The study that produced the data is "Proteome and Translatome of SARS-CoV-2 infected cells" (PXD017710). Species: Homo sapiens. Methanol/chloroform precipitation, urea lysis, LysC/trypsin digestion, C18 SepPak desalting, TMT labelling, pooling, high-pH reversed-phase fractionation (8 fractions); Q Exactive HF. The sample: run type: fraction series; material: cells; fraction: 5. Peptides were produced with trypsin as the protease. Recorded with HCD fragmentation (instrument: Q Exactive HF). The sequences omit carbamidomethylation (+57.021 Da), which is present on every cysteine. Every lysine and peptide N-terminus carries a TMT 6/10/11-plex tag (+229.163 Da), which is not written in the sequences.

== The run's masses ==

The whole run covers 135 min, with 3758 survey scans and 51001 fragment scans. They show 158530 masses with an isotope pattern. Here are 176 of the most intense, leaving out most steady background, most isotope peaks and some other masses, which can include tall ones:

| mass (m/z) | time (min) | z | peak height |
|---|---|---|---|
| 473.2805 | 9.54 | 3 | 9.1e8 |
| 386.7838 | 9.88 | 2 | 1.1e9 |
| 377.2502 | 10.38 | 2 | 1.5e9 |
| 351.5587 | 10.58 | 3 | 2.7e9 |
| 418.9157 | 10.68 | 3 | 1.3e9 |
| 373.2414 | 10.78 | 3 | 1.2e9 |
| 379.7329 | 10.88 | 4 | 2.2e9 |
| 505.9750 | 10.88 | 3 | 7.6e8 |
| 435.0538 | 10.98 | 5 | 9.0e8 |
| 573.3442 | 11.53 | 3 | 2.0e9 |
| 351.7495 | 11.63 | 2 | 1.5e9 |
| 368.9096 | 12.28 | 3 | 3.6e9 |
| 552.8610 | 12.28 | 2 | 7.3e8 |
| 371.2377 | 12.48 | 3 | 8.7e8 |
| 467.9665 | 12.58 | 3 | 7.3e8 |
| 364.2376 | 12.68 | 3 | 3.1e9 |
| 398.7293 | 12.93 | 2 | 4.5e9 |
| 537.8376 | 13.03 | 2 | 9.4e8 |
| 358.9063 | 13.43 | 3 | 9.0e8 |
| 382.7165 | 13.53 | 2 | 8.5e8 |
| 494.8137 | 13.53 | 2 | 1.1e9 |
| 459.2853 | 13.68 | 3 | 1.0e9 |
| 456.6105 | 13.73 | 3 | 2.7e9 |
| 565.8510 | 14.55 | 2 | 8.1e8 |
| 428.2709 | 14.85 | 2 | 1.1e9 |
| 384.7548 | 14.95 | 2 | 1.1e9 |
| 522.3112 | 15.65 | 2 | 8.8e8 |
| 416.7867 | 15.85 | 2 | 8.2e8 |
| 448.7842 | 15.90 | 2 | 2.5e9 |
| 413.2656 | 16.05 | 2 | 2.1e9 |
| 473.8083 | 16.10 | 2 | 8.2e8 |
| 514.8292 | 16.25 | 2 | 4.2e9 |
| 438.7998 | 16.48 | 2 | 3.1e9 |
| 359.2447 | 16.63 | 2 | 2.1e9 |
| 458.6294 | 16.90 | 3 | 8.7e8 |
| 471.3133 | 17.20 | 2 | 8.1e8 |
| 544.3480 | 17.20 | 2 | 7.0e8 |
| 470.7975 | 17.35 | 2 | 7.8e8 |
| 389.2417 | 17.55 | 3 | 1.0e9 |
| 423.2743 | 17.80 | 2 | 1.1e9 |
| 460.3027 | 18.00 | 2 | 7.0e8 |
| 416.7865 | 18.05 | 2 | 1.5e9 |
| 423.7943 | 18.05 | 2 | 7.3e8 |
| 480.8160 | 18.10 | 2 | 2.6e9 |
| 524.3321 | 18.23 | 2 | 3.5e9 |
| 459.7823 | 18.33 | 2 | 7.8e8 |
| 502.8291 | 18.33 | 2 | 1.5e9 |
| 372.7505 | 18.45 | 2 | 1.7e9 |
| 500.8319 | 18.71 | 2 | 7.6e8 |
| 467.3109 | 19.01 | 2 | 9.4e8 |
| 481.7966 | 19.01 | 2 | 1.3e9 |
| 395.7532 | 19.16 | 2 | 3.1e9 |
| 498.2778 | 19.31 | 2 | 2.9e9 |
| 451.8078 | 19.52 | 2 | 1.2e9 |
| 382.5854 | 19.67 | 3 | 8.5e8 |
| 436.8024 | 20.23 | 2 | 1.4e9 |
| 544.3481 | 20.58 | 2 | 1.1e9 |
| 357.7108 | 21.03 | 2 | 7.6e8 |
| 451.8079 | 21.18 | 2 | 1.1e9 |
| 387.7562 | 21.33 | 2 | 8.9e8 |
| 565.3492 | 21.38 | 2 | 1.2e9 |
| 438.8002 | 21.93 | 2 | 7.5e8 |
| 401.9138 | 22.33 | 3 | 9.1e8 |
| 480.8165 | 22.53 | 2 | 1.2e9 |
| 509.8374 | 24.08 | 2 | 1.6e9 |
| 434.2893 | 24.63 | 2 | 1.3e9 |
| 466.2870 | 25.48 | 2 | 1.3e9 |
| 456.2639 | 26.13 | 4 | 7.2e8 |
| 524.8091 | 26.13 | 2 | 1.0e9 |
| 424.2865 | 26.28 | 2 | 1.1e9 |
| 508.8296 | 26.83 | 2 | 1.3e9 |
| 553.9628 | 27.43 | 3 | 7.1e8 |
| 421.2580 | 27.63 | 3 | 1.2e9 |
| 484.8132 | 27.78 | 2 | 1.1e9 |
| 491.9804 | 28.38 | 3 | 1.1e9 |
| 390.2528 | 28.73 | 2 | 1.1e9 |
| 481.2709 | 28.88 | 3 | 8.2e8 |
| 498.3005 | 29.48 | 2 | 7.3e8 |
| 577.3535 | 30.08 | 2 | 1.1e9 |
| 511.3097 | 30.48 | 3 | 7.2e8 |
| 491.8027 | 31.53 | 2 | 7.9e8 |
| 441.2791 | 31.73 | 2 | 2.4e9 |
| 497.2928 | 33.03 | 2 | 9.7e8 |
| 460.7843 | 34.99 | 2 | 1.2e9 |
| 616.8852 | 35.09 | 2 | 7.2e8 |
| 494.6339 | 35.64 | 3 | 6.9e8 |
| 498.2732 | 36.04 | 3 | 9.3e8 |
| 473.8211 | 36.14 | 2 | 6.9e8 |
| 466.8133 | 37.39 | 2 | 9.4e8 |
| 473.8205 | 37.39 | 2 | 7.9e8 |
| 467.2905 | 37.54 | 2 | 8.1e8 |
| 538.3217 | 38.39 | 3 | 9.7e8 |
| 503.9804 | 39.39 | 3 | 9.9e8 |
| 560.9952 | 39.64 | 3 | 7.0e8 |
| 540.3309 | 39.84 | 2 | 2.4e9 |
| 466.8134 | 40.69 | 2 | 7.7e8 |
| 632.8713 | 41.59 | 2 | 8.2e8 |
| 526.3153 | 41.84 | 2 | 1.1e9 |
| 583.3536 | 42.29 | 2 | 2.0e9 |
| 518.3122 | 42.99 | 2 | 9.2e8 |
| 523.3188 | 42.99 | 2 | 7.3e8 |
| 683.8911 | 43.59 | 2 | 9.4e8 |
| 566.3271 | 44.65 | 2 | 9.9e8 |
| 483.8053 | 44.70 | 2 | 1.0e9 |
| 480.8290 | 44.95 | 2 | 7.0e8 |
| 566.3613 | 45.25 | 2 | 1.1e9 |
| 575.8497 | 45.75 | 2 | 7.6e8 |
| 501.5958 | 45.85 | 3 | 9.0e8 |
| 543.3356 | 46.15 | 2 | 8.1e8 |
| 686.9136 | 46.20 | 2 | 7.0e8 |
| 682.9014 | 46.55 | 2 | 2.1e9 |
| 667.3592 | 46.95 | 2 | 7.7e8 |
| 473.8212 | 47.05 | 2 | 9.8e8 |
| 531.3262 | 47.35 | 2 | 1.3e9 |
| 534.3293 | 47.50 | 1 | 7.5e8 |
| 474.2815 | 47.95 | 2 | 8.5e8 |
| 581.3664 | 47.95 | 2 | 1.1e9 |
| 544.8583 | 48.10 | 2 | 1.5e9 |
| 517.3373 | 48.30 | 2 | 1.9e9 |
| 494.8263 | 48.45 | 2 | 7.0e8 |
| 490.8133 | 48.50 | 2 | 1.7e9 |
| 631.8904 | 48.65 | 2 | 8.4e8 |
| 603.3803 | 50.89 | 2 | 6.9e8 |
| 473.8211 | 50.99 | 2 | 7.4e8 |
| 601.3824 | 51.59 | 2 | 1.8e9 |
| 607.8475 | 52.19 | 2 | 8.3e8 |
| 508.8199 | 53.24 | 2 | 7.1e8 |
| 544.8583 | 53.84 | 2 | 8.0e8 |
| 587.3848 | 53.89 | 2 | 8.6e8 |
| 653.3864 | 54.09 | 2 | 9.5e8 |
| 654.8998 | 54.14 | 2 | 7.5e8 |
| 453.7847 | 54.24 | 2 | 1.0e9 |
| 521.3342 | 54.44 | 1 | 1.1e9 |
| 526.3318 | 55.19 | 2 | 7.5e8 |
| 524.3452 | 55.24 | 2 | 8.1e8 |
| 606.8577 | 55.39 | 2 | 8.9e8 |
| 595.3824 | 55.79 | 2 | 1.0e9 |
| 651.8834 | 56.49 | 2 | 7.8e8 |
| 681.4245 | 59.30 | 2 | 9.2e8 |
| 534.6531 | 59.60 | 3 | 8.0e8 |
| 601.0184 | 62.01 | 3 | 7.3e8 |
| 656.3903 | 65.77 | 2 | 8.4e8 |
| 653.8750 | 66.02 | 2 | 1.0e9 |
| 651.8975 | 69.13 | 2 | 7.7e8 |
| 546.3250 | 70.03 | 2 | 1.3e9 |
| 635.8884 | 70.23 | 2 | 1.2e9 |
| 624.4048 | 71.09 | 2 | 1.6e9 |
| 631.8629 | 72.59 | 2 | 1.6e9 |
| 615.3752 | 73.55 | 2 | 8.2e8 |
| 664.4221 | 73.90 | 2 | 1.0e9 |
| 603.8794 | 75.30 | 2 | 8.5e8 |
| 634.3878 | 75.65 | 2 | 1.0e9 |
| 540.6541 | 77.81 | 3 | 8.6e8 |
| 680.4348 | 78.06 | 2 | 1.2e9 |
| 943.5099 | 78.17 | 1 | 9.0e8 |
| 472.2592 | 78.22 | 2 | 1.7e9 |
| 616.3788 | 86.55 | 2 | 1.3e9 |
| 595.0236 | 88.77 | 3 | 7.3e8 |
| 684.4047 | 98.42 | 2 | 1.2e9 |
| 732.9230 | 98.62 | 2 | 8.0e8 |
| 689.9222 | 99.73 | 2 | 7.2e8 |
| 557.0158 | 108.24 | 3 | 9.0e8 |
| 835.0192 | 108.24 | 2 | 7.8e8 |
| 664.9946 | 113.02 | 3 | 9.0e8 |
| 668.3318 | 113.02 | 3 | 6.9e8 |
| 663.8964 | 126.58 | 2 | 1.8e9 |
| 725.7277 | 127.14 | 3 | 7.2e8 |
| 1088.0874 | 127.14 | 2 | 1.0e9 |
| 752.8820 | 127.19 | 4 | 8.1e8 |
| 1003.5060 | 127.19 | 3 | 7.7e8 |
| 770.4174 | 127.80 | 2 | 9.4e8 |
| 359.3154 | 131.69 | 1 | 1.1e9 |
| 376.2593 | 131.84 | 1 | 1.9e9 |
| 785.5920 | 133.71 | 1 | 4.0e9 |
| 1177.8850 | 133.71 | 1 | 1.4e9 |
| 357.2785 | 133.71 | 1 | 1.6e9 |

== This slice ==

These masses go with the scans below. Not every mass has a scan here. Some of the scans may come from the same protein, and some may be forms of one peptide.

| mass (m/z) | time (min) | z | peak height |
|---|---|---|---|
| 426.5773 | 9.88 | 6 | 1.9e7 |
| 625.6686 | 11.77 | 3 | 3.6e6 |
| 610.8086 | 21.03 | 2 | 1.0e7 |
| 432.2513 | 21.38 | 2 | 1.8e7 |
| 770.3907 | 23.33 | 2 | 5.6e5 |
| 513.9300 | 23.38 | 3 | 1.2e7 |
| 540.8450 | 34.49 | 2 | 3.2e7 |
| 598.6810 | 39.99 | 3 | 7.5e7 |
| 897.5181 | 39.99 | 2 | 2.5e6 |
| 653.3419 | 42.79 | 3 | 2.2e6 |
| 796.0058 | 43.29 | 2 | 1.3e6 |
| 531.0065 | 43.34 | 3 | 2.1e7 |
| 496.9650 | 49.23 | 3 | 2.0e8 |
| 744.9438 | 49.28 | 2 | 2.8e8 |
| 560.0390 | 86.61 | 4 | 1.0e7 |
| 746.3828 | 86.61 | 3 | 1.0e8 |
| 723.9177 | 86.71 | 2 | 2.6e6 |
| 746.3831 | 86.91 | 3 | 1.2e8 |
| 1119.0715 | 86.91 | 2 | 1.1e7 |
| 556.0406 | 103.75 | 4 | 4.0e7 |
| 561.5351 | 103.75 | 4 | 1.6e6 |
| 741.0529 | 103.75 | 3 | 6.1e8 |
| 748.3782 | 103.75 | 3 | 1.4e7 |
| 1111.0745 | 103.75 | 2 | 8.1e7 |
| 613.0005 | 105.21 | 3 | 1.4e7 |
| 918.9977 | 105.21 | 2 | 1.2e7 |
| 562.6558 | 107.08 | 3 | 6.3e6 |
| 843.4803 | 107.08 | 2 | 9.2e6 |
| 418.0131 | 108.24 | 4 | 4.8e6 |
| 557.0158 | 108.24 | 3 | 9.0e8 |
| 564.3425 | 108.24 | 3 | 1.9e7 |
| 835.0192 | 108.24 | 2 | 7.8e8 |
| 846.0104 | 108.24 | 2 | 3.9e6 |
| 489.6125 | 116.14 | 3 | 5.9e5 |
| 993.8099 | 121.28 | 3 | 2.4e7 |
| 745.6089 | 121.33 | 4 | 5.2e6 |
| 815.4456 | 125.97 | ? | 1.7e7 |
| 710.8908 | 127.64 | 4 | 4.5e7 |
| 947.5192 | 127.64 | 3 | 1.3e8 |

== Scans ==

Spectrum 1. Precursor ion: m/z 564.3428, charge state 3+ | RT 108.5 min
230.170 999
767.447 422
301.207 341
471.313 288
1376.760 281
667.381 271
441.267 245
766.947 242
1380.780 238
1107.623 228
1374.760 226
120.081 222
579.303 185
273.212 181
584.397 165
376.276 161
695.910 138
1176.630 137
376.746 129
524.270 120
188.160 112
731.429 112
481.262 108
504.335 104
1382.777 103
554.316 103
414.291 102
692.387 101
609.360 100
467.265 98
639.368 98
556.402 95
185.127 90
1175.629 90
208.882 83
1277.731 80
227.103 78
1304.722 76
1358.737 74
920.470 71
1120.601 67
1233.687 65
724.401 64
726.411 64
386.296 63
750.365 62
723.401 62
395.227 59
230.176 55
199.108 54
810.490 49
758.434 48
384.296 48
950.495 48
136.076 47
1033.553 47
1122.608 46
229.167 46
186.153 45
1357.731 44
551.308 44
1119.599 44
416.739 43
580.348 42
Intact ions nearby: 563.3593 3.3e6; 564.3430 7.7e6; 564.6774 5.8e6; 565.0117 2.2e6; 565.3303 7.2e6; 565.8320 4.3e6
Fragment assignments: 376.276 = y1, 504.335 = y2, 441.267 = y5^2+, 1107.623 = y7, 554.316 = y7^2+, 1277.731 = y9, 639.368 = y9^2+, 695.910 = y10^2+, 301.207 = b1, 414.291 = b2, 471.313 = b3, 584.397 = b4, 810.490 = b6, 273.212 = a1, 386.296 = a2, 556.402 = a4, 230.170 = cleaved tag
First choice: AIGLPEELIQK, carrying a sodium ion in place of a proton (+21.982 Da) at an undetermined site (fairly confident, 90%)

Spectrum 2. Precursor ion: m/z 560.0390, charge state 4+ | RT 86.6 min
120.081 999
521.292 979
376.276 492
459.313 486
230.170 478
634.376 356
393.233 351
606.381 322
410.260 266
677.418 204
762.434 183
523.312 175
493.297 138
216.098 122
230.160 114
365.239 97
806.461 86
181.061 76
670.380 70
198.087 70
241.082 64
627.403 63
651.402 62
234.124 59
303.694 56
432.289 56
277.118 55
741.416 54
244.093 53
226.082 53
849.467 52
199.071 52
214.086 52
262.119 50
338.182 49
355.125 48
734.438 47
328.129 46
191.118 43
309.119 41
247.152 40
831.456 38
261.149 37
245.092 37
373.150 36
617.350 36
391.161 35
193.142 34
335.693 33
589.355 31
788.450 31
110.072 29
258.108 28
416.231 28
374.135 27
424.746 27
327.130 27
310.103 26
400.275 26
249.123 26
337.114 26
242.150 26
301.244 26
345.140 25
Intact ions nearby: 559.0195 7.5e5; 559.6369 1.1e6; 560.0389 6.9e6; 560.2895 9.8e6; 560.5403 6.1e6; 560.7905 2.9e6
Fragment assignments: 376.276 = y1, 523.312 = y2, 670.380 = y3, 335.693 = y3^2+, 741.416 = y4, 393.233 = b1, 521.292 = b2, 634.376 = b3, 762.434 = b4, 849.467 = b5, 459.313 = y2-CH4SO, 303.694 = y3-CH4SO^2+, 677.418 = y4-CH4SO, 806.461 = y5-CH4SO, 617.350 = b3-NH3, 831.456 = b5-H2O, 365.239 = a1, 493.297 = a2, 606.381 = a3, 734.438 = a4, 198.087 = internal-QS-H2O, 216.098 = internal-QS, 226.082 = internal-EN-H2O, 234.124 = internal-NF-CO, 242.150 = internal-QL, 244.093 = internal-EN, 249.123 = internal-FE-CO, 258.108 = internal-QE, 262.119 = internal-NF, 277.118 = internal-FE, 327.130 = internal-SQE-H2O, 345.140 = internal-SQE, 373.150 = internal-ENF-H2O, 391.161 = internal-ENF, 120.081 = imm. F, 230.170 = cleaved tag
First choice: YQLQSQENFEAFM[Oxidation]K (confident, 99%)

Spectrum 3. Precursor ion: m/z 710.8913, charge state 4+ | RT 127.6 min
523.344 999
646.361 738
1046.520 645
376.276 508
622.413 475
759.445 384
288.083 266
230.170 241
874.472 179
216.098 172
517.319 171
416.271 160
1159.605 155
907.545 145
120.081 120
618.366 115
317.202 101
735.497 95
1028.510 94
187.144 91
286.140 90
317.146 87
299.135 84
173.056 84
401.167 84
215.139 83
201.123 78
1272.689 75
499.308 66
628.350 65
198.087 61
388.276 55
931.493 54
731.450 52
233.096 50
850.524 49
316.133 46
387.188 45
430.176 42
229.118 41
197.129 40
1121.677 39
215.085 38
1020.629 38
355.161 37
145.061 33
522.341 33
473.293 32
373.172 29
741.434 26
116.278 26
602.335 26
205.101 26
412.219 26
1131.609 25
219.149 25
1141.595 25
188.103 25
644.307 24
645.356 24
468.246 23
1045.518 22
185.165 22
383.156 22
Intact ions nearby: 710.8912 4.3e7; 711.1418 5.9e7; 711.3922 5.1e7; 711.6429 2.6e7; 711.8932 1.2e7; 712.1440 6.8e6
Fragment assignments: 376.276 = y1, 523.344 = y2, 622.413 = y3, 735.497 = y4, 850.524 = y5, 907.545 = y6, 1020.629 = y7, 1121.677 = y8, 317.202 = b1, 416.271 = b2, 517.319 = b3, 646.361 = b4, 759.445 = b5, 874.472 = b6, 931.493 = b7, 1046.520 = b8, 1159.605 = b9, 1272.689 = b10, 499.308 = b3-H2O, 628.350 = b4-H2O, 741.434 = b5-H2O, 1028.510 = b8-H2O, 1141.595 = b9-H2O, 388.276 = a2, 618.366 = a4, 731.450 = a5, 1131.609 = a9, 145.061 = internal-N[Deamidated]G-CO, 173.056 = internal-N[Deamidated]G, 187.144 = internal-IT-CO, 188.103 = internal-TN-CO, 197.129 = internal-IT-H2O, 198.087 = internal-TN-H2O, 201.123 = internal-VT, 205.101 = internal-TM-CO, 215.085 = internal-TM-H2O, 215.139 = internal-IT, 216.098 = internal-TN, 229.118 = internal-LN[Deamidated], 233.096 = internal-TM, 286.140 = internal-LN[Deamidated]G, 288.083 = internal-N[Deamidated]GD, 299.135 = internal-TNT-H2O, 317.146 = internal-TNT, 387.188 = internal-TLGD, 401.167 = internal-LN[Deamidated]GD, 120.081 = imm. F, 230.170 = cleaved tag
First choice: SVTELN[Deamidated]GDIITNTMTLGDIVFK (confident, 99%)

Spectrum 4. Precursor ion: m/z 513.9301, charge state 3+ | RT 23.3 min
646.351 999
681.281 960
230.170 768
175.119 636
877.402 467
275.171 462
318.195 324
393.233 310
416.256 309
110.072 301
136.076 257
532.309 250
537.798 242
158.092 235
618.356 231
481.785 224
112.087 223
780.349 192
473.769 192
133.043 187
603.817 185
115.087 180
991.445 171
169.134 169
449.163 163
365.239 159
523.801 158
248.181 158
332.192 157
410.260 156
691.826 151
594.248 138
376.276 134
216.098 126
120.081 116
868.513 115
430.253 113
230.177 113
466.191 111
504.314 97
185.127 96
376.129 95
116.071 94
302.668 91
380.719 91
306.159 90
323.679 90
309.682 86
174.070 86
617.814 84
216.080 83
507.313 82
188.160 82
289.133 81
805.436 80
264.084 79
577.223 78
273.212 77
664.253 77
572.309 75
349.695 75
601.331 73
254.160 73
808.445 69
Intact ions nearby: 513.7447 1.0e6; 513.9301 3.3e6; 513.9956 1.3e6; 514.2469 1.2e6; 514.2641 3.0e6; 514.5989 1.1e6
Fragment assignments: 175.119 = y1, 306.159 = y2, 466.191 = y3, 594.248 = y4, 681.281 = y5, 780.349 = y6, 877.402 = y7, 991.445 = y8, 393.233 = b1, 275.171 = b2^2+, 332.192 = b3^2+, 380.719 = b4^2+, 430.253 = b5^2+, 473.769 = b6^2+, 537.798 = b7^2+, 617.814 = b8^2+, 158.092 = y1-NH3, 289.133 = y2-NH3, 449.163 = y3-NH3, 577.223 = y4-NH3, 664.253 = y5-NH3, 532.309 = b2-NH3, 646.351 = b3-NH3, 323.679 = b3-NH3^2+, 365.239 = a1, 216.098 = internal-SQ, 376.129 = internal-SQC, 112.087 = imm. R-NH3, 133.043 = imm. C(cam), 136.076 = imm. Y, 230.170 = cleaved tag
First choice: YRNPVSQCMR (confident, 99%)

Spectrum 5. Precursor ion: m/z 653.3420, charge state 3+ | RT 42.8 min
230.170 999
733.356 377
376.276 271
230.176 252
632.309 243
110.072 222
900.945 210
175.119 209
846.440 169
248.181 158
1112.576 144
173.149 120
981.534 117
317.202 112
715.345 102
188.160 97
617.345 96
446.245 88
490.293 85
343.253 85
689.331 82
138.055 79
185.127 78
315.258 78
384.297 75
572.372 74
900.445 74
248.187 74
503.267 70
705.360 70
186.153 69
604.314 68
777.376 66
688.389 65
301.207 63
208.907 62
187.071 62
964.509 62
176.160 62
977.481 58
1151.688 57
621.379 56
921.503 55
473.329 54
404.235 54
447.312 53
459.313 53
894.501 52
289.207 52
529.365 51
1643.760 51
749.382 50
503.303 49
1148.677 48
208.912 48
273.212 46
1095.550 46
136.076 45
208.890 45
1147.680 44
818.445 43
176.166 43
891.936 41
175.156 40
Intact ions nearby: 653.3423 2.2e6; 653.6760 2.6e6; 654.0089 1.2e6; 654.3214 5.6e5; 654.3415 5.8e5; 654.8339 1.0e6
Fragment assignments: 175.119 = y1, 404.235 = y5^2+, 894.501 = y6, 981.534 = y7, 1112.576 = y8, 317.202 = b1, 446.245 = b2, 503.267 = b3, 632.309 = b4, 733.356 = b5, 846.440 = b6, 977.481 = b7, 572.372 = y3-NH3, 964.509 = y7-NH3, 1095.550 = y8-NH3, 715.345 = b5-H2O, 289.207 = a1, 604.314 = a4, 705.360 = a5, 818.445 = a6, 230.170 = cleaved tag
First choice: SEGETIMSSSMGKR (confident, 99%)

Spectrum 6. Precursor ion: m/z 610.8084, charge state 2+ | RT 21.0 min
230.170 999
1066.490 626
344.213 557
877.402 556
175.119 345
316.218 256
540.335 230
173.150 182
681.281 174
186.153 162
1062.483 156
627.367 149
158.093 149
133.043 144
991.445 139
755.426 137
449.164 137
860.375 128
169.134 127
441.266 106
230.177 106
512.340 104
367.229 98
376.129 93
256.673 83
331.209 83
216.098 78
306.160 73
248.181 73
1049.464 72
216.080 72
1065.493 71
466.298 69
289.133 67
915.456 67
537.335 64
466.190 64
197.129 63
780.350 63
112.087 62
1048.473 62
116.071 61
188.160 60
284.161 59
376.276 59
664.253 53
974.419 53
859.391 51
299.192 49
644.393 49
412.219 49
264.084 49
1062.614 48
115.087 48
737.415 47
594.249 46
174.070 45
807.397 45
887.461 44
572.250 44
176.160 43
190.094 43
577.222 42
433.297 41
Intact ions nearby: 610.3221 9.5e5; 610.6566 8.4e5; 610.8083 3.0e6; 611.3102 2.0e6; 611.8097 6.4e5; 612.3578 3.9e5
Compared with scan 4, the neutral mass is about 319.17 Da lighter. Recurring here: scan 4's y1, y2, y3, y4, y5, y6 and y7.
Fragment assignments: 175.119 = y1, 306.160 = y2, 466.190 = y3, 594.249 = y4, 681.281 = y5, 780.350 = y6, 877.402 = y7, 344.213 = b1, 441.266 = b2, 540.335 = b3, 627.367 = b4, 755.426 = b5, 915.456 = b6, 158.093 = y1-NH3, 289.133 = y2-NH3, 449.164 = y3-NH3, 577.222 = y4-NH3, 664.253 = y5-NH3, 859.391 = y7-H2O, 860.375 = y7-NH3, 737.415 = b5-H2O, 316.218 = a1, 512.340 = a3, 887.461 = a6, 169.134 = internal-PV-CO, 197.129 = internal-PV, 216.098 = internal-SQ, 284.161 = internal-PVS, 376.129 = internal-SQC, 412.219 = internal-PVSQ, 572.250 = internal-PVSQC, 112.087 = imm. R-NH3, 133.043 = imm. C(cam), 230.170 = cleaved tag
First choice: NPVSQCMR (confident, 99%)

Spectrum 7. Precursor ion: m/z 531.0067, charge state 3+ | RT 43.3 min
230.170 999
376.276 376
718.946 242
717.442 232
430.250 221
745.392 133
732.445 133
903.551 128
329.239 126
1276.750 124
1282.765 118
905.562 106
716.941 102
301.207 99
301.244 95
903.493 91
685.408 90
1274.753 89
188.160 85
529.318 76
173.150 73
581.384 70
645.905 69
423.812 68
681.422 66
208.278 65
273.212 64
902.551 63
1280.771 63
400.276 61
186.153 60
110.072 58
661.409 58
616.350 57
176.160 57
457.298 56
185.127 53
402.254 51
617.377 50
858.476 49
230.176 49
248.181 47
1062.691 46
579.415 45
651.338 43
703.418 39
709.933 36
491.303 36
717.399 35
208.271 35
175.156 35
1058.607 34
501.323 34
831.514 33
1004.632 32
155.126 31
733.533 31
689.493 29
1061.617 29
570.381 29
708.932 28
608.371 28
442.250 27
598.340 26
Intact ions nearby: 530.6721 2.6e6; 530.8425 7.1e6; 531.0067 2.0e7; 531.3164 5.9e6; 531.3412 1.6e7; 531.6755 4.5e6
Fragment assignments: 376.276 = y1, 733.533 = y2, 423.812 = y3^2+, 329.239 = b1, 616.350 = b4, 745.392 = b5, 858.476 = b6, 608.371 = b7^2+, 598.340 = b4-H2O, 301.244 = a1, 717.399 = a5, 230.170 = cleaved tag
First choice: VTDAEIKK (fairly confident, 95%)

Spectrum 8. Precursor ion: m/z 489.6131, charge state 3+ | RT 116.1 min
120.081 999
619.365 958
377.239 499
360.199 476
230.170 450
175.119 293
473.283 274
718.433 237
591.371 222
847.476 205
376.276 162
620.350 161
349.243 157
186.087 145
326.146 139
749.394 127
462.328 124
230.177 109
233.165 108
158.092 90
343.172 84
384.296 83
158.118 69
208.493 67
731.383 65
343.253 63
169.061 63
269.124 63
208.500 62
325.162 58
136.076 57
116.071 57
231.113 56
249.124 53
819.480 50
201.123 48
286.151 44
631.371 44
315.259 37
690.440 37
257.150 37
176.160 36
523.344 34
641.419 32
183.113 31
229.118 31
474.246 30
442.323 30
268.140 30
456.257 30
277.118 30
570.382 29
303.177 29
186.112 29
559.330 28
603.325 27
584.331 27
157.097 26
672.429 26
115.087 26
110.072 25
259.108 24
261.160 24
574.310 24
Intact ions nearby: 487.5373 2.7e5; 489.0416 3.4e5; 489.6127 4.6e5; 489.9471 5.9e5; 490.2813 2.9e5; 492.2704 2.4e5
Fragment assignments: 175.119 = y1, 303.177 = y2, 360.199 = y3, 473.283 = y4, 620.350 = y5, 749.394 = y6, 377.239 = b1, 619.365 = b3, 718.433 = b4, 847.476 = b5, 158.092 = y1-NH3, 286.151 = y2-NH3, 343.172 = y3-NH3, 456.257 = y4-NH3, 603.325 = y5-NH3, 731.383 = y6-H2O, 349.243 = a1, 462.328 = a2, 591.371 = a3, 690.440 = a4, 819.480 = a5, 186.087 = internal-GQ, 201.123 = internal-EV-CO, 229.118 = internal-EV, 233.165 = internal-FL-CO, 249.124 = internal-EF-CO, 259.108 = internal-EF-H2O, 261.160 = internal-FL, 277.118 = internal-EF, 120.081 = imm. F, 230.170 = cleaved tag
First choice: FLEVEFLGQR (confident, 99%)

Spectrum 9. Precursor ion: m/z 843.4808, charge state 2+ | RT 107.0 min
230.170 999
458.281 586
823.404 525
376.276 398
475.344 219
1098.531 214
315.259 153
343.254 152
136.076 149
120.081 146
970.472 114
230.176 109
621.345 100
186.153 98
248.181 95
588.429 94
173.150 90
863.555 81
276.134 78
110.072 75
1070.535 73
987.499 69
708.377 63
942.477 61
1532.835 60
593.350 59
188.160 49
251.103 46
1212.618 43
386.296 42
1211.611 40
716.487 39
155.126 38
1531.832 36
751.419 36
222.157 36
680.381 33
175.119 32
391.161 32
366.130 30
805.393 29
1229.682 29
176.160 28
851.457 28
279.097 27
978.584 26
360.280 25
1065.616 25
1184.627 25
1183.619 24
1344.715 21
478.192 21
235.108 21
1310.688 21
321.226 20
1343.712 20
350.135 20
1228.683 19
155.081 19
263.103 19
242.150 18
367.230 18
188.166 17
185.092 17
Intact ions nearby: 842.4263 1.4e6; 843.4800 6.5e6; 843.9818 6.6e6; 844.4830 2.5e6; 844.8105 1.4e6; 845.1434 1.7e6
Fragment assignments: 376.276 = y1, 475.344 = y2, 588.429 = y3, 716.487 = y4, 863.555 = y5, 978.584 = y6, 1065.616 = y7, 1228.683 = y8, 1343.712 = y9, 343.254 = b1, 458.281 = b2, 621.345 = b3, 708.377 = b4, 823.404 = b5, 970.472 = b6, 1098.531 = b7, 1211.611 = b8, 1310.688 = b9, 805.393 = b5-H2O, 315.259 = a1, 593.350 = a3, 680.381 = a4, 942.477 = a6, 1070.535 = a7, 1183.619 = a8, 235.108 = internal-DF-CO, 242.150 = internal-QI, 251.103 = internal-YS, 263.103 = internal-DF, 276.134 = internal-FQ, 279.097 = internal-DY, 350.135 = internal-SDF, 366.130 = internal-DYS, 391.161 = internal-DFQ, 478.192 = internal-SDFQ, 120.081 = imm. F, 136.076 = imm. Y, 230.170 = cleaved tag, 1184.627 = a8 M+1, 1212.618 = b8 M+1, 1229.682 = y8 M+1, 1344.715 = y9 M+1
First choice: LDYSDFQIVK (confident, 99%)

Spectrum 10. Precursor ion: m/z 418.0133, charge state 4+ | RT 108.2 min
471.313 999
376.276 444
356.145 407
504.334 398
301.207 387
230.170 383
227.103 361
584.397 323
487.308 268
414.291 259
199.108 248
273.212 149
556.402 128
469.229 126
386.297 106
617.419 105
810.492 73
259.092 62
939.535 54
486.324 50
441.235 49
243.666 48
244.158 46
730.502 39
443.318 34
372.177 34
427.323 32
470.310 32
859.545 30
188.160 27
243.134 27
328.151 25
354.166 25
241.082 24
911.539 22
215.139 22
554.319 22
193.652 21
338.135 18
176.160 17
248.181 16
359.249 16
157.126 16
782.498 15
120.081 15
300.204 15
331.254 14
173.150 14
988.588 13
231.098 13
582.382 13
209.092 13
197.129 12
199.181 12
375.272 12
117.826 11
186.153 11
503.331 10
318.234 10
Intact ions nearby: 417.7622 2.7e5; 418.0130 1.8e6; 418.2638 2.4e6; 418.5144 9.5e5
Relative to scan 1, this peptide measures about 21.98 Da lighter. The peaks in common include scan 1's b1, b2, b3, b4, b6, y1 and y2.
Fragment assignments: 376.276 = y1, 504.334 = y2, 617.419 = y3, 730.502 = y4, 859.545 = y5, 988.588 = y6, 301.207 = b1, 414.291 = b2, 471.313 = b3, 584.397 = b4, 810.492 = b6, 939.535 = b7, 359.249 = y1-NH3, 486.324 = y2-H2O, 487.308 = y2-NH3, 244.158 = y2-NH3^2+, 273.212 = a1, 386.297 = a2, 443.318 = a3, 556.402 = a4, 782.498 = a6, 911.539 = a7, 199.108 = internal-PE-CO, 209.092 = internal-PE-H2O, 215.139 = internal-EL-CO, 227.103 = internal-PE, 231.098 = internal-EE-CO, 241.082 = internal-EE-H2O, 243.134 = internal-EL, 259.092 = internal-EE, 338.135 = internal-PEE-H2O, 354.166 = internal-EEL-H2O, 356.145 = internal-PEE, 372.177 = internal-EEL, 469.229 = internal-LPEE, 230.170 = cleaved tag
First choice: AIGLPEELIQK (confident, 99%)

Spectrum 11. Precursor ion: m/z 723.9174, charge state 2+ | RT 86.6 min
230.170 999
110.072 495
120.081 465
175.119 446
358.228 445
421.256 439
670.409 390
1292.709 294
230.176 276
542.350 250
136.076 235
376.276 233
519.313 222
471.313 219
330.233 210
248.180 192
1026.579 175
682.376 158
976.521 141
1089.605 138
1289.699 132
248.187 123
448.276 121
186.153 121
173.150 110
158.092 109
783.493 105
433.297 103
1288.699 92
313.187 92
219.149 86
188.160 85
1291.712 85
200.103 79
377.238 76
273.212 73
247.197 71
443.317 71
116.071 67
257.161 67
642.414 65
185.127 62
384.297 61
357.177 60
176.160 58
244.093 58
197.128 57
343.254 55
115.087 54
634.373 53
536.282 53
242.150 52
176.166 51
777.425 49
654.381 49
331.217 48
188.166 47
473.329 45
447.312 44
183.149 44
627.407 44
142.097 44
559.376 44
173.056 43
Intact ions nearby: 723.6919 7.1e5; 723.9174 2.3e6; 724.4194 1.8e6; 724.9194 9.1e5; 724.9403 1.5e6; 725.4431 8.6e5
Fragment assignments: 175.119 = y1, 421.256 = y3, 536.282 = y4, 777.425 = y6, 976.521 = y8, 1089.605 = y9, 358.228 = b1, 471.313 = b2, 542.350 = b3, 670.409 = b4, 783.493 = b5, 1026.579 = b7, 158.092 = y1-NH3, 257.161 = y2-NH3, 330.233 = a1, 443.317 = a2, 642.414 = a4, 313.187 = internal-IAQ, 357.177 = internal-LQD, 120.081 = imm. F, 230.170 = cleaved tag
First choice: QIAQLQDFVR (confident, 99%)

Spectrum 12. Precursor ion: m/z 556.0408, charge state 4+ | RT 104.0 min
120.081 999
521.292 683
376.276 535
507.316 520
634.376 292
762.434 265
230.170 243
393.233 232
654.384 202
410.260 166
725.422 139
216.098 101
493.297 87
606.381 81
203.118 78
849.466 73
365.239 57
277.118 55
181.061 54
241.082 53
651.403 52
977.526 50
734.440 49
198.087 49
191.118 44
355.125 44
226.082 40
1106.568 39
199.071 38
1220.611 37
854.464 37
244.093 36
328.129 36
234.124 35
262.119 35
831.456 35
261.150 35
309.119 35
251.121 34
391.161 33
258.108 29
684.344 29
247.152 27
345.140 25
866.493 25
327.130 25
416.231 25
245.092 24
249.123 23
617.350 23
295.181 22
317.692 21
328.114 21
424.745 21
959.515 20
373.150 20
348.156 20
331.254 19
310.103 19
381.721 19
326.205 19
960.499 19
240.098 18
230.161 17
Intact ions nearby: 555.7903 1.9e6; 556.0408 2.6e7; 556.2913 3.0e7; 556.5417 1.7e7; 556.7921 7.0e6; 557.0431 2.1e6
Compared with scan 2, this peptide measures about 15.99 Da lighter. Recurring here: that scan's b1, b2, b3, b4, b5 and y1. Moved by the same mass: that scan's y2 to 507.316, y3 to 654.384, y4 to 725.422.
Fragment assignments: 376.276 = y1, 507.316 = y2, 654.384 = y3, 725.422 = y4, 854.464 = y5, 393.233 = b1, 521.292 = b2, 634.376 = b3, 762.434 = b4, 849.466 = b5, 977.526 = b6, 1106.568 = b7, 1220.611 = b8, 617.350 = b3-NH3, 831.456 = b5-H2O, 959.515 = b6-H2O, 960.499 = b6-NH3, 365.239 = a1, 493.297 = a2, 606.381 = a3, 734.440 = a4, 198.087 = internal-QS-H2O, 216.098 = internal-QS, 226.082 = internal-EN-H2O, 234.124 = internal-NF-CO, 240.098 = internal-QE-H2O, 244.093 = internal-EN, 249.123 = internal-FE-CO, 258.108 = internal-QE, 262.119 = internal-NF, 277.118 = internal-FE, 327.130 = internal-SQE-H2O, 345.140 = internal-SQE, 348.156 = internal-FEA, 373.150 = internal-ENF-H2O, 391.161 = internal-ENF, 120.081 = imm. F, 230.170 = cleaved tag
First choice: YQLQSQENFEAFMK (confident, 99%)

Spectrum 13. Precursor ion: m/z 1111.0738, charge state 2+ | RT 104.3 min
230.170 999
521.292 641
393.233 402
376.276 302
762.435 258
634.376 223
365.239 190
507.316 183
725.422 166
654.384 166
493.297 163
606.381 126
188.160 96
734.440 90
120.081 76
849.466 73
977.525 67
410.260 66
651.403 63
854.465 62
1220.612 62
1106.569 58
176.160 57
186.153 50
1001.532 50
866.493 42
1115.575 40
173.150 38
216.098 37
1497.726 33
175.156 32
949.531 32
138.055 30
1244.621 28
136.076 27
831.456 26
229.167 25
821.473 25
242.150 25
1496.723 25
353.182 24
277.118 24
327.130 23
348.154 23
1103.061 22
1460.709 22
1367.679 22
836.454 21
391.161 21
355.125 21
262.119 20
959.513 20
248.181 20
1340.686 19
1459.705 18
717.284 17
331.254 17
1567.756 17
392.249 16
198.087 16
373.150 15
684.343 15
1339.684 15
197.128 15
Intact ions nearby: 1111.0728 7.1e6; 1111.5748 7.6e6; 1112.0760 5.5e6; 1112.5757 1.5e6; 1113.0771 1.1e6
Same neutral mass as scan 12, at another charge and at about the same time. Recurring here: that scan's b6, b7, b8, y1, y2, y3, y4 and y5.
Fragment assignments: 376.276 = y1, 507.316 = y2, 654.384 = y3, 725.422 = y4, 854.465 = y5, 1001.532 = y6, 1115.575 = y7, 1244.621 = y8, 1459.705 = y10, 393.233 = b1, 521.292 = b2, 634.376 = b3, 762.435 = b4, 849.466 = b5, 977.525 = b6, 1106.569 = b7, 1220.612 = b8, 1367.679 = b9, 1496.723 = b10, 1567.756 = b11, 836.454 = y5-H2O, 831.456 = b5-H2O, 959.513 = b6-H2O, 365.239 = a1, 493.297 = a2, 606.381 = a3, 734.440 = a4, 821.473 = a5, 949.531 = a6, 1339.684 = a9, 198.087 = internal-QS-H2O, 216.098 = internal-QS, 242.150 = internal-QL, 262.119 = internal-NF, 277.118 = internal-FE, 348.154 = internal-FEA, 373.150 = internal-ENF-H2O, 391.161 = internal-ENF, 120.081 = imm. F, 136.076 = imm. Y, 230.170 = cleaved tag, 1340.686 = a9 M+1, 1460.709 = y10 M+1, 1497.726 = b10 M+1
First choice: YQLQSQENFEAFMK (confident, 99%)

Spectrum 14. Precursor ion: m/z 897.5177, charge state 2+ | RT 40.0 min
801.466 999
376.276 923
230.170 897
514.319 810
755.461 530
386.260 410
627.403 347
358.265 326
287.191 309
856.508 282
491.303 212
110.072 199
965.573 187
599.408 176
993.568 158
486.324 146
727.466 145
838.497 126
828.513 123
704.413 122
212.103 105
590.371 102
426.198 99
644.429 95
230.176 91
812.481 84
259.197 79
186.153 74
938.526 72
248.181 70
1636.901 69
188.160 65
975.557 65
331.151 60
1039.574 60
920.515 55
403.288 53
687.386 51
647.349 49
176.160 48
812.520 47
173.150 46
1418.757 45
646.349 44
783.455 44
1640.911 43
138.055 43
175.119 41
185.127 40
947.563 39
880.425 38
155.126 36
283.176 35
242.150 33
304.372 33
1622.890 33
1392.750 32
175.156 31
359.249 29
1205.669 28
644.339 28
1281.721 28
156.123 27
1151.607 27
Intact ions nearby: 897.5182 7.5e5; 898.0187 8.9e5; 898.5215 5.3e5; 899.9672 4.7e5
Fragment assignments: 376.276 = y1, 491.303 = y2, 590.371 = y3, 704.413 = y4, 801.466 = y5, 938.526 = y6, 1039.574 = y7, 287.191 = b1, 386.260 = b2, 514.319 = b3, 627.403 = b4, 755.461 = b5, 856.508 = b6, 993.568 = b7, 1418.757 = b11, 359.249 = y1-NH3, 687.386 = y4-NH3, 783.455 = y5-H2O, 920.515 = y6-H2O, 838.497 = b6-H2O, 975.557 = b7-H2O, 259.197 = a1, 358.265 = a2, 486.324 = a3, 599.408 = a4, 727.466 = a5, 828.513 = a6, 965.573 = a7, 212.103 = internal-PN, 242.150 = internal-QL, 426.198 = internal-PNVD, 110.072 = imm. H, 230.170 = cleaved tag
First choice: GVQLQTHPNVDK (confident, 99%)

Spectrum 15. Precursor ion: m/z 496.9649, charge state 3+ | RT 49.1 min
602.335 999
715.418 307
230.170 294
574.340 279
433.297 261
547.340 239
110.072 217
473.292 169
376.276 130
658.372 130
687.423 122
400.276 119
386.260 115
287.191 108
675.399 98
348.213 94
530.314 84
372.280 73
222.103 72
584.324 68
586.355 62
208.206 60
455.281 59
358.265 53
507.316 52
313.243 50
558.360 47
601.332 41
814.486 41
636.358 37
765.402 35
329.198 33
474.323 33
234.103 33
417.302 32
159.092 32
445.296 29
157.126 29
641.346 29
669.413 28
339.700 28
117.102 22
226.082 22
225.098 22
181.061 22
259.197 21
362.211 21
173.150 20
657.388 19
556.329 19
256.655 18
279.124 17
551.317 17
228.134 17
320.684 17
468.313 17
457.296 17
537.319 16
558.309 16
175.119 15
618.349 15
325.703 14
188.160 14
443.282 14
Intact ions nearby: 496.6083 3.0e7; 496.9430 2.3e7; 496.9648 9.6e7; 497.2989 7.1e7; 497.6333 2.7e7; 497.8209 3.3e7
Fragment assignments: 376.276 = y1, 433.297 = y2, 547.340 = y3, 675.399 = y4, 287.191 = b1, 386.260 = b2, 473.292 = b3, 602.335 = b4, 715.418 = b5, 814.486 = b6, 530.314 = y3-NH3, 657.388 = y4-H2O, 658.372 = y4-NH3, 455.281 = b3-H2O, 584.324 = b4-H2O, 259.197 = a1, 358.265 = a2, 445.296 = a3, 574.340 = a4, 687.423 = a5, 228.134 = internal-VQ, 230.170 = cleaved tag
First choice: GVSEIVQNGK (confident, 99%)

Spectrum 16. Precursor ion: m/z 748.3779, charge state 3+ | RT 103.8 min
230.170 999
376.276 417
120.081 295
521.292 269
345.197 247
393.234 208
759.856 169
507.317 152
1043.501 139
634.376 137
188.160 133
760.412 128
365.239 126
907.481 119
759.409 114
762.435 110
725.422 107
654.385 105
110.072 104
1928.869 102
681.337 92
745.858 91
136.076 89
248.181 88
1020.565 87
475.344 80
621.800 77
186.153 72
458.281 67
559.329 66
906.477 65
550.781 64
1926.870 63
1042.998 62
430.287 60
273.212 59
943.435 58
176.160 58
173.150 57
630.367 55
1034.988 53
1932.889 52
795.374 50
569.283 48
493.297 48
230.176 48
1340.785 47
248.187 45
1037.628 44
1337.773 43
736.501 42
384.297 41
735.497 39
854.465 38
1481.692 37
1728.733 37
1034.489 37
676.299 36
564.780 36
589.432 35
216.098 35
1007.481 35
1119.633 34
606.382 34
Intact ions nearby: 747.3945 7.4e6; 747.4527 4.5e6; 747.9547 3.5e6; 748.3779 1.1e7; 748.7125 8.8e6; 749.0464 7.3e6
Relative to scan 12, the neutral mass is about 21.98 Da heavier. Shared peaks include scan 12's b2, b3, b4, y1, y2, y3, y4 and y5.
Fragment assignments: 376.276 = y1, 507.317 = y2, 654.385 = y3, 725.422 = y4, 854.465 = y5, 1481.692 = y10, 393.234 = b1, 521.292 = b2, 634.376 = b3, 762.435 = b4, 365.239 = a1, 493.297 = a2, 606.382 = a3, 120.081 = imm. F, 136.076 = imm. Y, 230.170 = cleaved tag
First choice: YQLQSQENFEAFMK and a sodium ion in place of a proton (+21.982 Da), position not fixed by the fragments (fairly confident, 90%)

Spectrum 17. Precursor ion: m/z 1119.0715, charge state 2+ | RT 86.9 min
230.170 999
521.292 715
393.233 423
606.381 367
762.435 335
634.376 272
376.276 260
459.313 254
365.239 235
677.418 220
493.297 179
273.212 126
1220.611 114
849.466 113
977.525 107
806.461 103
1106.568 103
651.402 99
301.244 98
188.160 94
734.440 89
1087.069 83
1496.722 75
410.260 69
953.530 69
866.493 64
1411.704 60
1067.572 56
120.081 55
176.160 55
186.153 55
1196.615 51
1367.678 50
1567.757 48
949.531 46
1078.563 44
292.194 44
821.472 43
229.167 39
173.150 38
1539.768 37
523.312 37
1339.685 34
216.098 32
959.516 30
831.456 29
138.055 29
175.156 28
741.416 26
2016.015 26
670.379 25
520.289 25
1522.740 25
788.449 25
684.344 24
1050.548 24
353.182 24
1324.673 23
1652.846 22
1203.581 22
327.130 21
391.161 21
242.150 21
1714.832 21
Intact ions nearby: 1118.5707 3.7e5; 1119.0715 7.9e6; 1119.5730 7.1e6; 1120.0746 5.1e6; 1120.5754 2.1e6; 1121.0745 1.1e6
Same neutral mass as scan 2, at another charge and at about the same time. Shared peaks include scan 2's b2, b3, b4, b5, y1, y2, y3 and y4.
Fragment assignments: 376.276 = y1, 523.312 = y2, 670.379 = y3, 741.416 = y4, 393.233 = b1, 521.292 = b2, 634.376 = b3, 762.435 = b4, 849.466 = b5, 977.525 = b6, 1106.568 = b7, 1220.611 = b8, 1367.678 = b9, 1496.722 = b10, 1567.757 = b11, 1714.832 = b12, 459.313 = y2-CH4SO, 677.418 = y4-CH4SO, 806.461 = y5-CH4SO, 953.530 = y6-CH4SO, 1067.572 = y7-CH4SO, 1196.615 = y8-CH4SO, 1324.673 = y9-CH4SO, 1411.704 = y10-CH4SO, 1652.846 = y12-CH4SO, 831.456 = b5-H2O, 959.516 = b6-H2O, 1203.581 = b8-NH3, 365.239 = a1, 493.297 = a2, 606.381 = a3, 734.440 = a4, 821.472 = a5, 949.531 = a6, 1339.685 = a9, 1539.768 = a11, 1087.069 = precursor-CH4SO^2+, 216.098 = internal-QS, 242.150 = internal-QL, 391.161 = internal-ENF, 120.081 = imm. F, 230.170 = cleaved tag
First choice: YQLQSQENFEAFM[Oxidation]K (confident, 99%)

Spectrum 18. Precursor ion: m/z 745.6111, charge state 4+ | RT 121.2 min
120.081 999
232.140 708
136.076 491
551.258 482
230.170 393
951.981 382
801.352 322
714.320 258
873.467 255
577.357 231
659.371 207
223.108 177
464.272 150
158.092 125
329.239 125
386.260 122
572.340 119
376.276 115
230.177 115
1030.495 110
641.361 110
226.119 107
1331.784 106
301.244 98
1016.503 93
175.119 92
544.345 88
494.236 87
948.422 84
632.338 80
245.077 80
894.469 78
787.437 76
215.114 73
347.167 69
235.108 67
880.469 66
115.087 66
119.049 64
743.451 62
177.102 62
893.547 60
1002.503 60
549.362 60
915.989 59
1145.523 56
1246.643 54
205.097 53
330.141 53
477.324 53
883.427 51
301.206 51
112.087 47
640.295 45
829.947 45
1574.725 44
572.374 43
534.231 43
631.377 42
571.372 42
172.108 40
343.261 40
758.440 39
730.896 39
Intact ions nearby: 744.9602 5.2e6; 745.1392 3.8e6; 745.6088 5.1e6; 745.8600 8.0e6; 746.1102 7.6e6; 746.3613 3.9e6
Fragment assignments: 175.119 = y1, 232.140 = y2, 347.167 = y3, 494.236 = y4, 551.258 = y5, 714.320 = y6, 801.352 = y7, 948.422 = y8, 329.239 = b1, 386.260 = b2, 572.340 = b3, 659.371 = b4, 758.440 = b5, 873.467 = b6, 632.338 = b9^2+, 829.947 = b13^2+, 894.469 = b14^2+, 951.981 = b15^2+, 1016.503 = b16^2+, 158.092 = y1-NH3, 215.114 = y2-NH3, 330.141 = y3-NH3, 534.231 = y5-NH3, 641.361 = b4-H2O, 1246.643 = b9-NH3, 301.244 = a1, 544.345 = a3, 631.377 = a4, 177.102 = internal-GF-CO, 205.097 = internal-GF, 226.119 = internal-PQ, 235.108 = internal-FS, 245.077 = internal-ED, 640.295 = internal-PQLGED, 112.087 = imm. R-NH3, 120.081 = imm. F, 136.076 = imm. Y, 230.170 = cleaved tag
First choice: VGWSVDFSRPQLGEDEFSYGFDGR (confident, 99%)

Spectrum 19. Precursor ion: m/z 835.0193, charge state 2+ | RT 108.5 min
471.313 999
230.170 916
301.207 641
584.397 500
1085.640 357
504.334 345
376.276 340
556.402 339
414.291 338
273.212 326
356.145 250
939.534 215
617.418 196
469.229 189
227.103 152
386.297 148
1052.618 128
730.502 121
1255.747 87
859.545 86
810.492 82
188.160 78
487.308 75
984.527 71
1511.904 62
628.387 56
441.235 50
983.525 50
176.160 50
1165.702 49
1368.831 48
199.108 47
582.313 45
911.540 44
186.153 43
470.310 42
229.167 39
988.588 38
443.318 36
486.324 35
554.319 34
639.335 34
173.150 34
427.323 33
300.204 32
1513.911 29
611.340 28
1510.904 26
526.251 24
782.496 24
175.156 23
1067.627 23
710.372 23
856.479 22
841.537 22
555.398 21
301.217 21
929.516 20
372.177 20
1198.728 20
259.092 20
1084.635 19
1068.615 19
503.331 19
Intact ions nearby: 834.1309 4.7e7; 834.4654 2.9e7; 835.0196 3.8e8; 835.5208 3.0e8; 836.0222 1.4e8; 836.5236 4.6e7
Same neutral mass as scan 10, at another charge and at about the same time. Recurring here: scan 10's b6, b7, y1, y2, y3, y4, y5 and y6.
Fragment assignments: 376.276 = y1, 504.334 = y2, 617.418 = y3, 730.502 = y4, 859.545 = y5, 988.588 = y6, 1085.640 = y7, 1198.728 = y8, 1255.747 = y9, 1368.831 = y10, 301.207 = b1, 414.291 = b2, 471.313 = b3, 584.397 = b4, 810.492 = b6, 939.534 = b7, 1052.618 = b8, 1165.702 = b9, 486.324 = y2-H2O, 487.308 = y2-NH3, 841.537 = y5-H2O, 1067.627 = y7-H2O, 1068.615 = y7-NH3, 273.212 = a1, 386.297 = a2, 443.318 = a3, 556.402 = a4, 782.496 = a6, 911.540 = a7, 199.108 = internal-PE-CO, 227.103 = internal-PE, 259.092 = internal-EE, 356.145 = internal-PEE, 372.177 = internal-EEL, 469.229 = internal-LPEE, 582.313 = internal-PEELI, 710.372 = internal-PEELIQ, 230.170 = cleaved tag
First choice: AIGLPEELIQK (confident, 99%)

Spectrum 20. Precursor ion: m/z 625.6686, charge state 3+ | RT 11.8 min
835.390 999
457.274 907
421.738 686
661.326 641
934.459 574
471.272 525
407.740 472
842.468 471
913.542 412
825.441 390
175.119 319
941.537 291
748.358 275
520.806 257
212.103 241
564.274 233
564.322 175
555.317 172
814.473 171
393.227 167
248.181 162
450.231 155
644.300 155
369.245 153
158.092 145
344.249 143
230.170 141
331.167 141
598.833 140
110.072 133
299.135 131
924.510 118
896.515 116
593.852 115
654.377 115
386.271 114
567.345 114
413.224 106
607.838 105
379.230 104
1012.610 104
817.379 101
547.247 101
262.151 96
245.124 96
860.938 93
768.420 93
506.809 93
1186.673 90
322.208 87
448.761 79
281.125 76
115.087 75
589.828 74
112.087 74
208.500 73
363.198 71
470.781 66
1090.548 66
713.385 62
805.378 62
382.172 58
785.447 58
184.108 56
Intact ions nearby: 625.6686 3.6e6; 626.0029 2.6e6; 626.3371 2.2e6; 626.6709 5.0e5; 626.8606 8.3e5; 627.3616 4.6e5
Fragment assignments: 175.119 = y1, 262.151 = y2, 363.198 = y3, 450.231 = y4, 564.274 = y5, 661.326 = y6, 331.167 = y6^2+, 748.358 = y7, 835.390 = y8, 934.459 = y9, 1090.548 = y11, 386.271 = b1, 785.447 = b5, 393.227 = b5^2+, 842.468 = b6, 421.738 = b6^2+, 941.537 = b7, 471.272 = b7^2+, 520.806 = b8^2+, 564.322 = b9^2+, 607.838 = b10^2+, 713.385 = b12^2+, 158.092 = y1-NH3, 245.124 = y2-NH3, 547.247 = y5-NH3, 644.300 = y6-NH3, 817.379 = y8-H2O, 567.345 = b3-NH3, 654.377 = b4-NH3, 768.420 = b5-NH3, 825.441 = b6-NH3, 413.224 = b6-NH3^2+, 924.510 = b7-NH3, 555.317 = b9-H2O^2+, 598.833 = b10-H2O^2+, 814.473 = a6, 913.542 = a7, 184.108 = internal-PN-CO, 212.103 = internal-PN, 281.125 = internal-SPN-H2O, 299.135 = internal-SPN, 112.087 = imm. R-NH3, 230.170 = cleaved tag
First choice: RPTSNGVVSSPNSTSR (confident, 99%)

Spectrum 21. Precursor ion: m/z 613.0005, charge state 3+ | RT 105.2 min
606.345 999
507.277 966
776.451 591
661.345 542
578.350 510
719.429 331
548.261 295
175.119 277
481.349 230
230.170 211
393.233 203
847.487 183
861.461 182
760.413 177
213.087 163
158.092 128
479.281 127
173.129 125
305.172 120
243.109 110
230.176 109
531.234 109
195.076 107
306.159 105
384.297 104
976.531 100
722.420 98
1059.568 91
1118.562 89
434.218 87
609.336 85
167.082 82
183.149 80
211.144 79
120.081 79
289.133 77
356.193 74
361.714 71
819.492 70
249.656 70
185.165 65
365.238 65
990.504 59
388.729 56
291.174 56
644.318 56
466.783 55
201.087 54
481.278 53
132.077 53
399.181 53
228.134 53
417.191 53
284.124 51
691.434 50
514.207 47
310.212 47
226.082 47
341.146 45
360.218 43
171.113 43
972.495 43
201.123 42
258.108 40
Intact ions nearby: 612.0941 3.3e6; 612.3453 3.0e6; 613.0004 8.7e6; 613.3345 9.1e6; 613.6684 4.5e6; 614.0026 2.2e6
Fragment assignments: 175.119 = y1, 306.159 = y2, 434.218 = y3, 548.261 = y4, 661.345 = y5, 760.413 = y6, 861.461 = y7, 990.504 = y8, 1118.562 = y10, 393.233 = b1, 507.277 = b2, 606.345 = b3, 719.429 = b4, 776.451 = b5, 847.487 = b6, 976.531 = b7, 158.092 = y1-NH3, 289.133 = y2-NH3, 417.191 = y3-NH3, 531.234 = y4-NH3, 644.318 = y5-NH3, 972.495 = y8-H2O, 1059.568 = b8-H2O, 365.238 = a1, 479.281 = a2, 578.350 = a3, 691.434 = a4, 819.492 = a6, 171.113 = internal-LG, 173.129 = internal-TV-CO, 201.087 = internal-AE, 201.123 = internal-TV, 228.134 = internal-LN, 243.109 = internal-NQ, 258.108 = internal-GAE, 356.193 = internal-LNQ, 230.170 = cleaved tag
First choice: YNVLGAETVLNQMR (confident, 99%)

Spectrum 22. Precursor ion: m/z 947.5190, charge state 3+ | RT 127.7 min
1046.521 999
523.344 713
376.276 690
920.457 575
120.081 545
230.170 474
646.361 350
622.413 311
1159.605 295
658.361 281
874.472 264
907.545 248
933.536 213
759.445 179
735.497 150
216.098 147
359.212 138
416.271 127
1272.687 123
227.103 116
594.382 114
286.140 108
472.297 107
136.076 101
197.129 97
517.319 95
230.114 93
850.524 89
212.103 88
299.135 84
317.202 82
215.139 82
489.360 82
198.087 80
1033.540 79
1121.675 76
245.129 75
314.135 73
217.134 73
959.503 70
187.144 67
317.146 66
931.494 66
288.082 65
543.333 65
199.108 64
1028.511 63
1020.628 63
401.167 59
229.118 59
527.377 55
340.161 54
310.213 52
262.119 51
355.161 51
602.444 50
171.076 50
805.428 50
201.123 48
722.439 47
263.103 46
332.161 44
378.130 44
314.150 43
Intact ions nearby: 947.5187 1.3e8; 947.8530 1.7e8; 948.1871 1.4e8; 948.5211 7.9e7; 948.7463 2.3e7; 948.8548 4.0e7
The same neutral mass as scan 3, in a different charge state and at about the same time. Shared peaks include scan 3's y1, y2, y3, y4, y5, y6, y7 and y8.
Fragment assignments: 376.276 = y1, 523.344 = y2, 622.413 = y3, 735.497 = y4, 850.524 = y5, 907.545 = y6, 1020.628 = y7, 1121.675 = y8, 317.202 = b1, 416.271 = b2, 517.319 = b3, 646.361 = b4, 759.445 = b5, 874.472 = b6, 931.494 = b7, 1046.521 = b8, 1159.605 = b9, 1272.687 = b10, 1028.511 = b8-H2O, 187.144 = internal-IT-CO, 197.129 = internal-IT-H2O, 198.087 = internal-TN-H2O, 201.123 = internal-VT, 215.139 = internal-IT, 216.098 = internal-TN, 229.118 = internal-LN[Deamidated], 286.140 = internal-LN[Deamidated]G, 288.082 = internal-N[Deamidated]GD, 299.135 = internal-TNT-H2O, 317.146 = internal-TNT, 401.167 = internal-LN[Deamidated]GD, 120.081 = imm. F, 230.170 = cleaved tag
First choice: SVTELN[Deamidated]GDIITNTMTLGDIVFK (confident, 99%)

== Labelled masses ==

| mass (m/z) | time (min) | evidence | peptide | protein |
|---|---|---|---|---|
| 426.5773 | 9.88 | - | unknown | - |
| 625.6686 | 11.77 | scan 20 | RPTSNGVVSSPNSTSR | SZRD1 |
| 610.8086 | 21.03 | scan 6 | NPVSQCMR | TARDBP |
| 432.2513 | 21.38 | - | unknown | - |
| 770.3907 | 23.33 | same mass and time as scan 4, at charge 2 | YRNPVSQCMR | TARDBP |
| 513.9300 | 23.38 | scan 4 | YRNPVSQCMR | TARDBP |
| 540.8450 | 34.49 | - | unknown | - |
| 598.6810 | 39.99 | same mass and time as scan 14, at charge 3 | GVQLQTHPNVDK | ARCN1 |
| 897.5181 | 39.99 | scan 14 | GVQLQTHPNVDK | ARCN1 |
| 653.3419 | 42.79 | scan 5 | SEGETIMSSSMGKR | ARCN1 |
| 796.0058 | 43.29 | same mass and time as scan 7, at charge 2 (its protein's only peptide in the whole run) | VTDAEIKK | KANSL1L (rests on one peptide) |
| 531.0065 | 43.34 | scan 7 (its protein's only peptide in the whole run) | VTDAEIKK | KANSL1L (rests on one peptide) |
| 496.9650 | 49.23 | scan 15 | GVSEIVQNGK | FABP1 |
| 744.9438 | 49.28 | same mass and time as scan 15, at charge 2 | GVSEIVQNGK | FABP1 |
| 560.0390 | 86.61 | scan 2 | YQLQSQENFEAFM[Oxidation]K | FABP1 |
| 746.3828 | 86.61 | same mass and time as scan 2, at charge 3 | YQLQSQENFEAFM[Oxidation]K | FABP1 |
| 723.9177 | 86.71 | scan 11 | QIAQLQDFVR | STX5 |
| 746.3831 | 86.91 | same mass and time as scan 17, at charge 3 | YQLQSQENFEAFM[Oxidation]K | FABP1 |
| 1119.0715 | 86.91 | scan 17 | YQLQSQENFEAFM[Oxidation]K | FABP1 |
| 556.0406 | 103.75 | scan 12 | YQLQSQENFEAFMK | FABP1 |
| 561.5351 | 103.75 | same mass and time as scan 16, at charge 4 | YQLQSQENFEAFMK, carrying a sodium ion in place of a proton (+21.982 Da) at an undetermined site | FABP1 |
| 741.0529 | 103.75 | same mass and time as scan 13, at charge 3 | YQLQSQENFEAFMK | FABP1 |
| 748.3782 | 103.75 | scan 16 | YQLQSQENFEAFMK and a sodium ion in place of a proton (+21.982 Da), position not fixed by the fragments | FABP1 |
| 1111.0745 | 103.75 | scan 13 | YQLQSQENFEAFMK | FABP1 |
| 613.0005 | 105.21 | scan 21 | YNVLGAETVLNQMR | HNRNPUL2 |
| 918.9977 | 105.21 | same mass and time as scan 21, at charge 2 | YNVLGAETVLNQMR | HNRNPUL2 |
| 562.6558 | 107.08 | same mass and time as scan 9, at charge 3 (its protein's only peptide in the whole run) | LDYSDFQIVK | ACYP1 (rests on one peptide) |
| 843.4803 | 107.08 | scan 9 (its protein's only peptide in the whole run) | LDYSDFQIVK | ACYP1 (rests on one peptide) |
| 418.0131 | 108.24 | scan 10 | AIGLPEELIQK | FABP1 |
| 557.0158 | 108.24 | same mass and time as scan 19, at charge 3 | AIGLPEELIQK | FABP1 |
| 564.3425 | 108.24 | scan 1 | AIGLPEELIQK, carrying a sodium ion in place of a proton (+21.982 Da) at an undetermined site | FABP1 |
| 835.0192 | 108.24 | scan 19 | AIGLPEELIQK | FABP1 |
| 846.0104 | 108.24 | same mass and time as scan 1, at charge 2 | AIGLPEELIQK plus a sodium ion in place of a proton (+21.982 Da), site not determined | FABP1 |
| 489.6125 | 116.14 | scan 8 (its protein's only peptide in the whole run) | FLEVEFLGQR | SMARCA1 (rests on one peptide) |
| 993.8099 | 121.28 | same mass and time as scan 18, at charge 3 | VGWSVDFSRPQLGEDEFSYGFDGR | HNRNPUL2 |
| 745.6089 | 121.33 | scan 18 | VGWSVDFSRPQLGEDEFSYGFDGR | HNRNPUL2 |
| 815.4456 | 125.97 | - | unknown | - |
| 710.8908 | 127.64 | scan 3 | SVTELN[Deamidated]GDIITNTMTLGDIVFK | FABP1 (or a close relative) |
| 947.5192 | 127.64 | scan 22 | SVTELN[Deamidated]GDIITNTMTLGDIVFK | FABP1 (or a close relative) |

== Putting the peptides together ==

- Scans 1, 2, 3, 10, 12, 13, 15, 16, 17, 19 and 22: 4 peptides of Fatty acid-binding protein, liver (FABP1, P07148). These scans cover residues 7-31, 37-46 and 100-121 of its 127 residues. 1 of the peptides could also come from a close relative.
- Scans 4 and 6: 2 peptides of TAR DNA-binding protein 43 (TARDBP, Q13148). These scans cover residues 43-52 of its 414 residues.
- Scans 5 and 14: 2 peptides of Coatomer subunit delta (ARCN1, P48444). These scans cover residues 244-257 and 324-335 of its 511 residues.
- Scans 18 and 21: 2 peptides of Heterogeneous nuclear ribonucleoprotein U-like protein 2 (HNRNPUL2, Q1KMD3). These scans cover residues 316-339 and 481-494 of its 747 residues.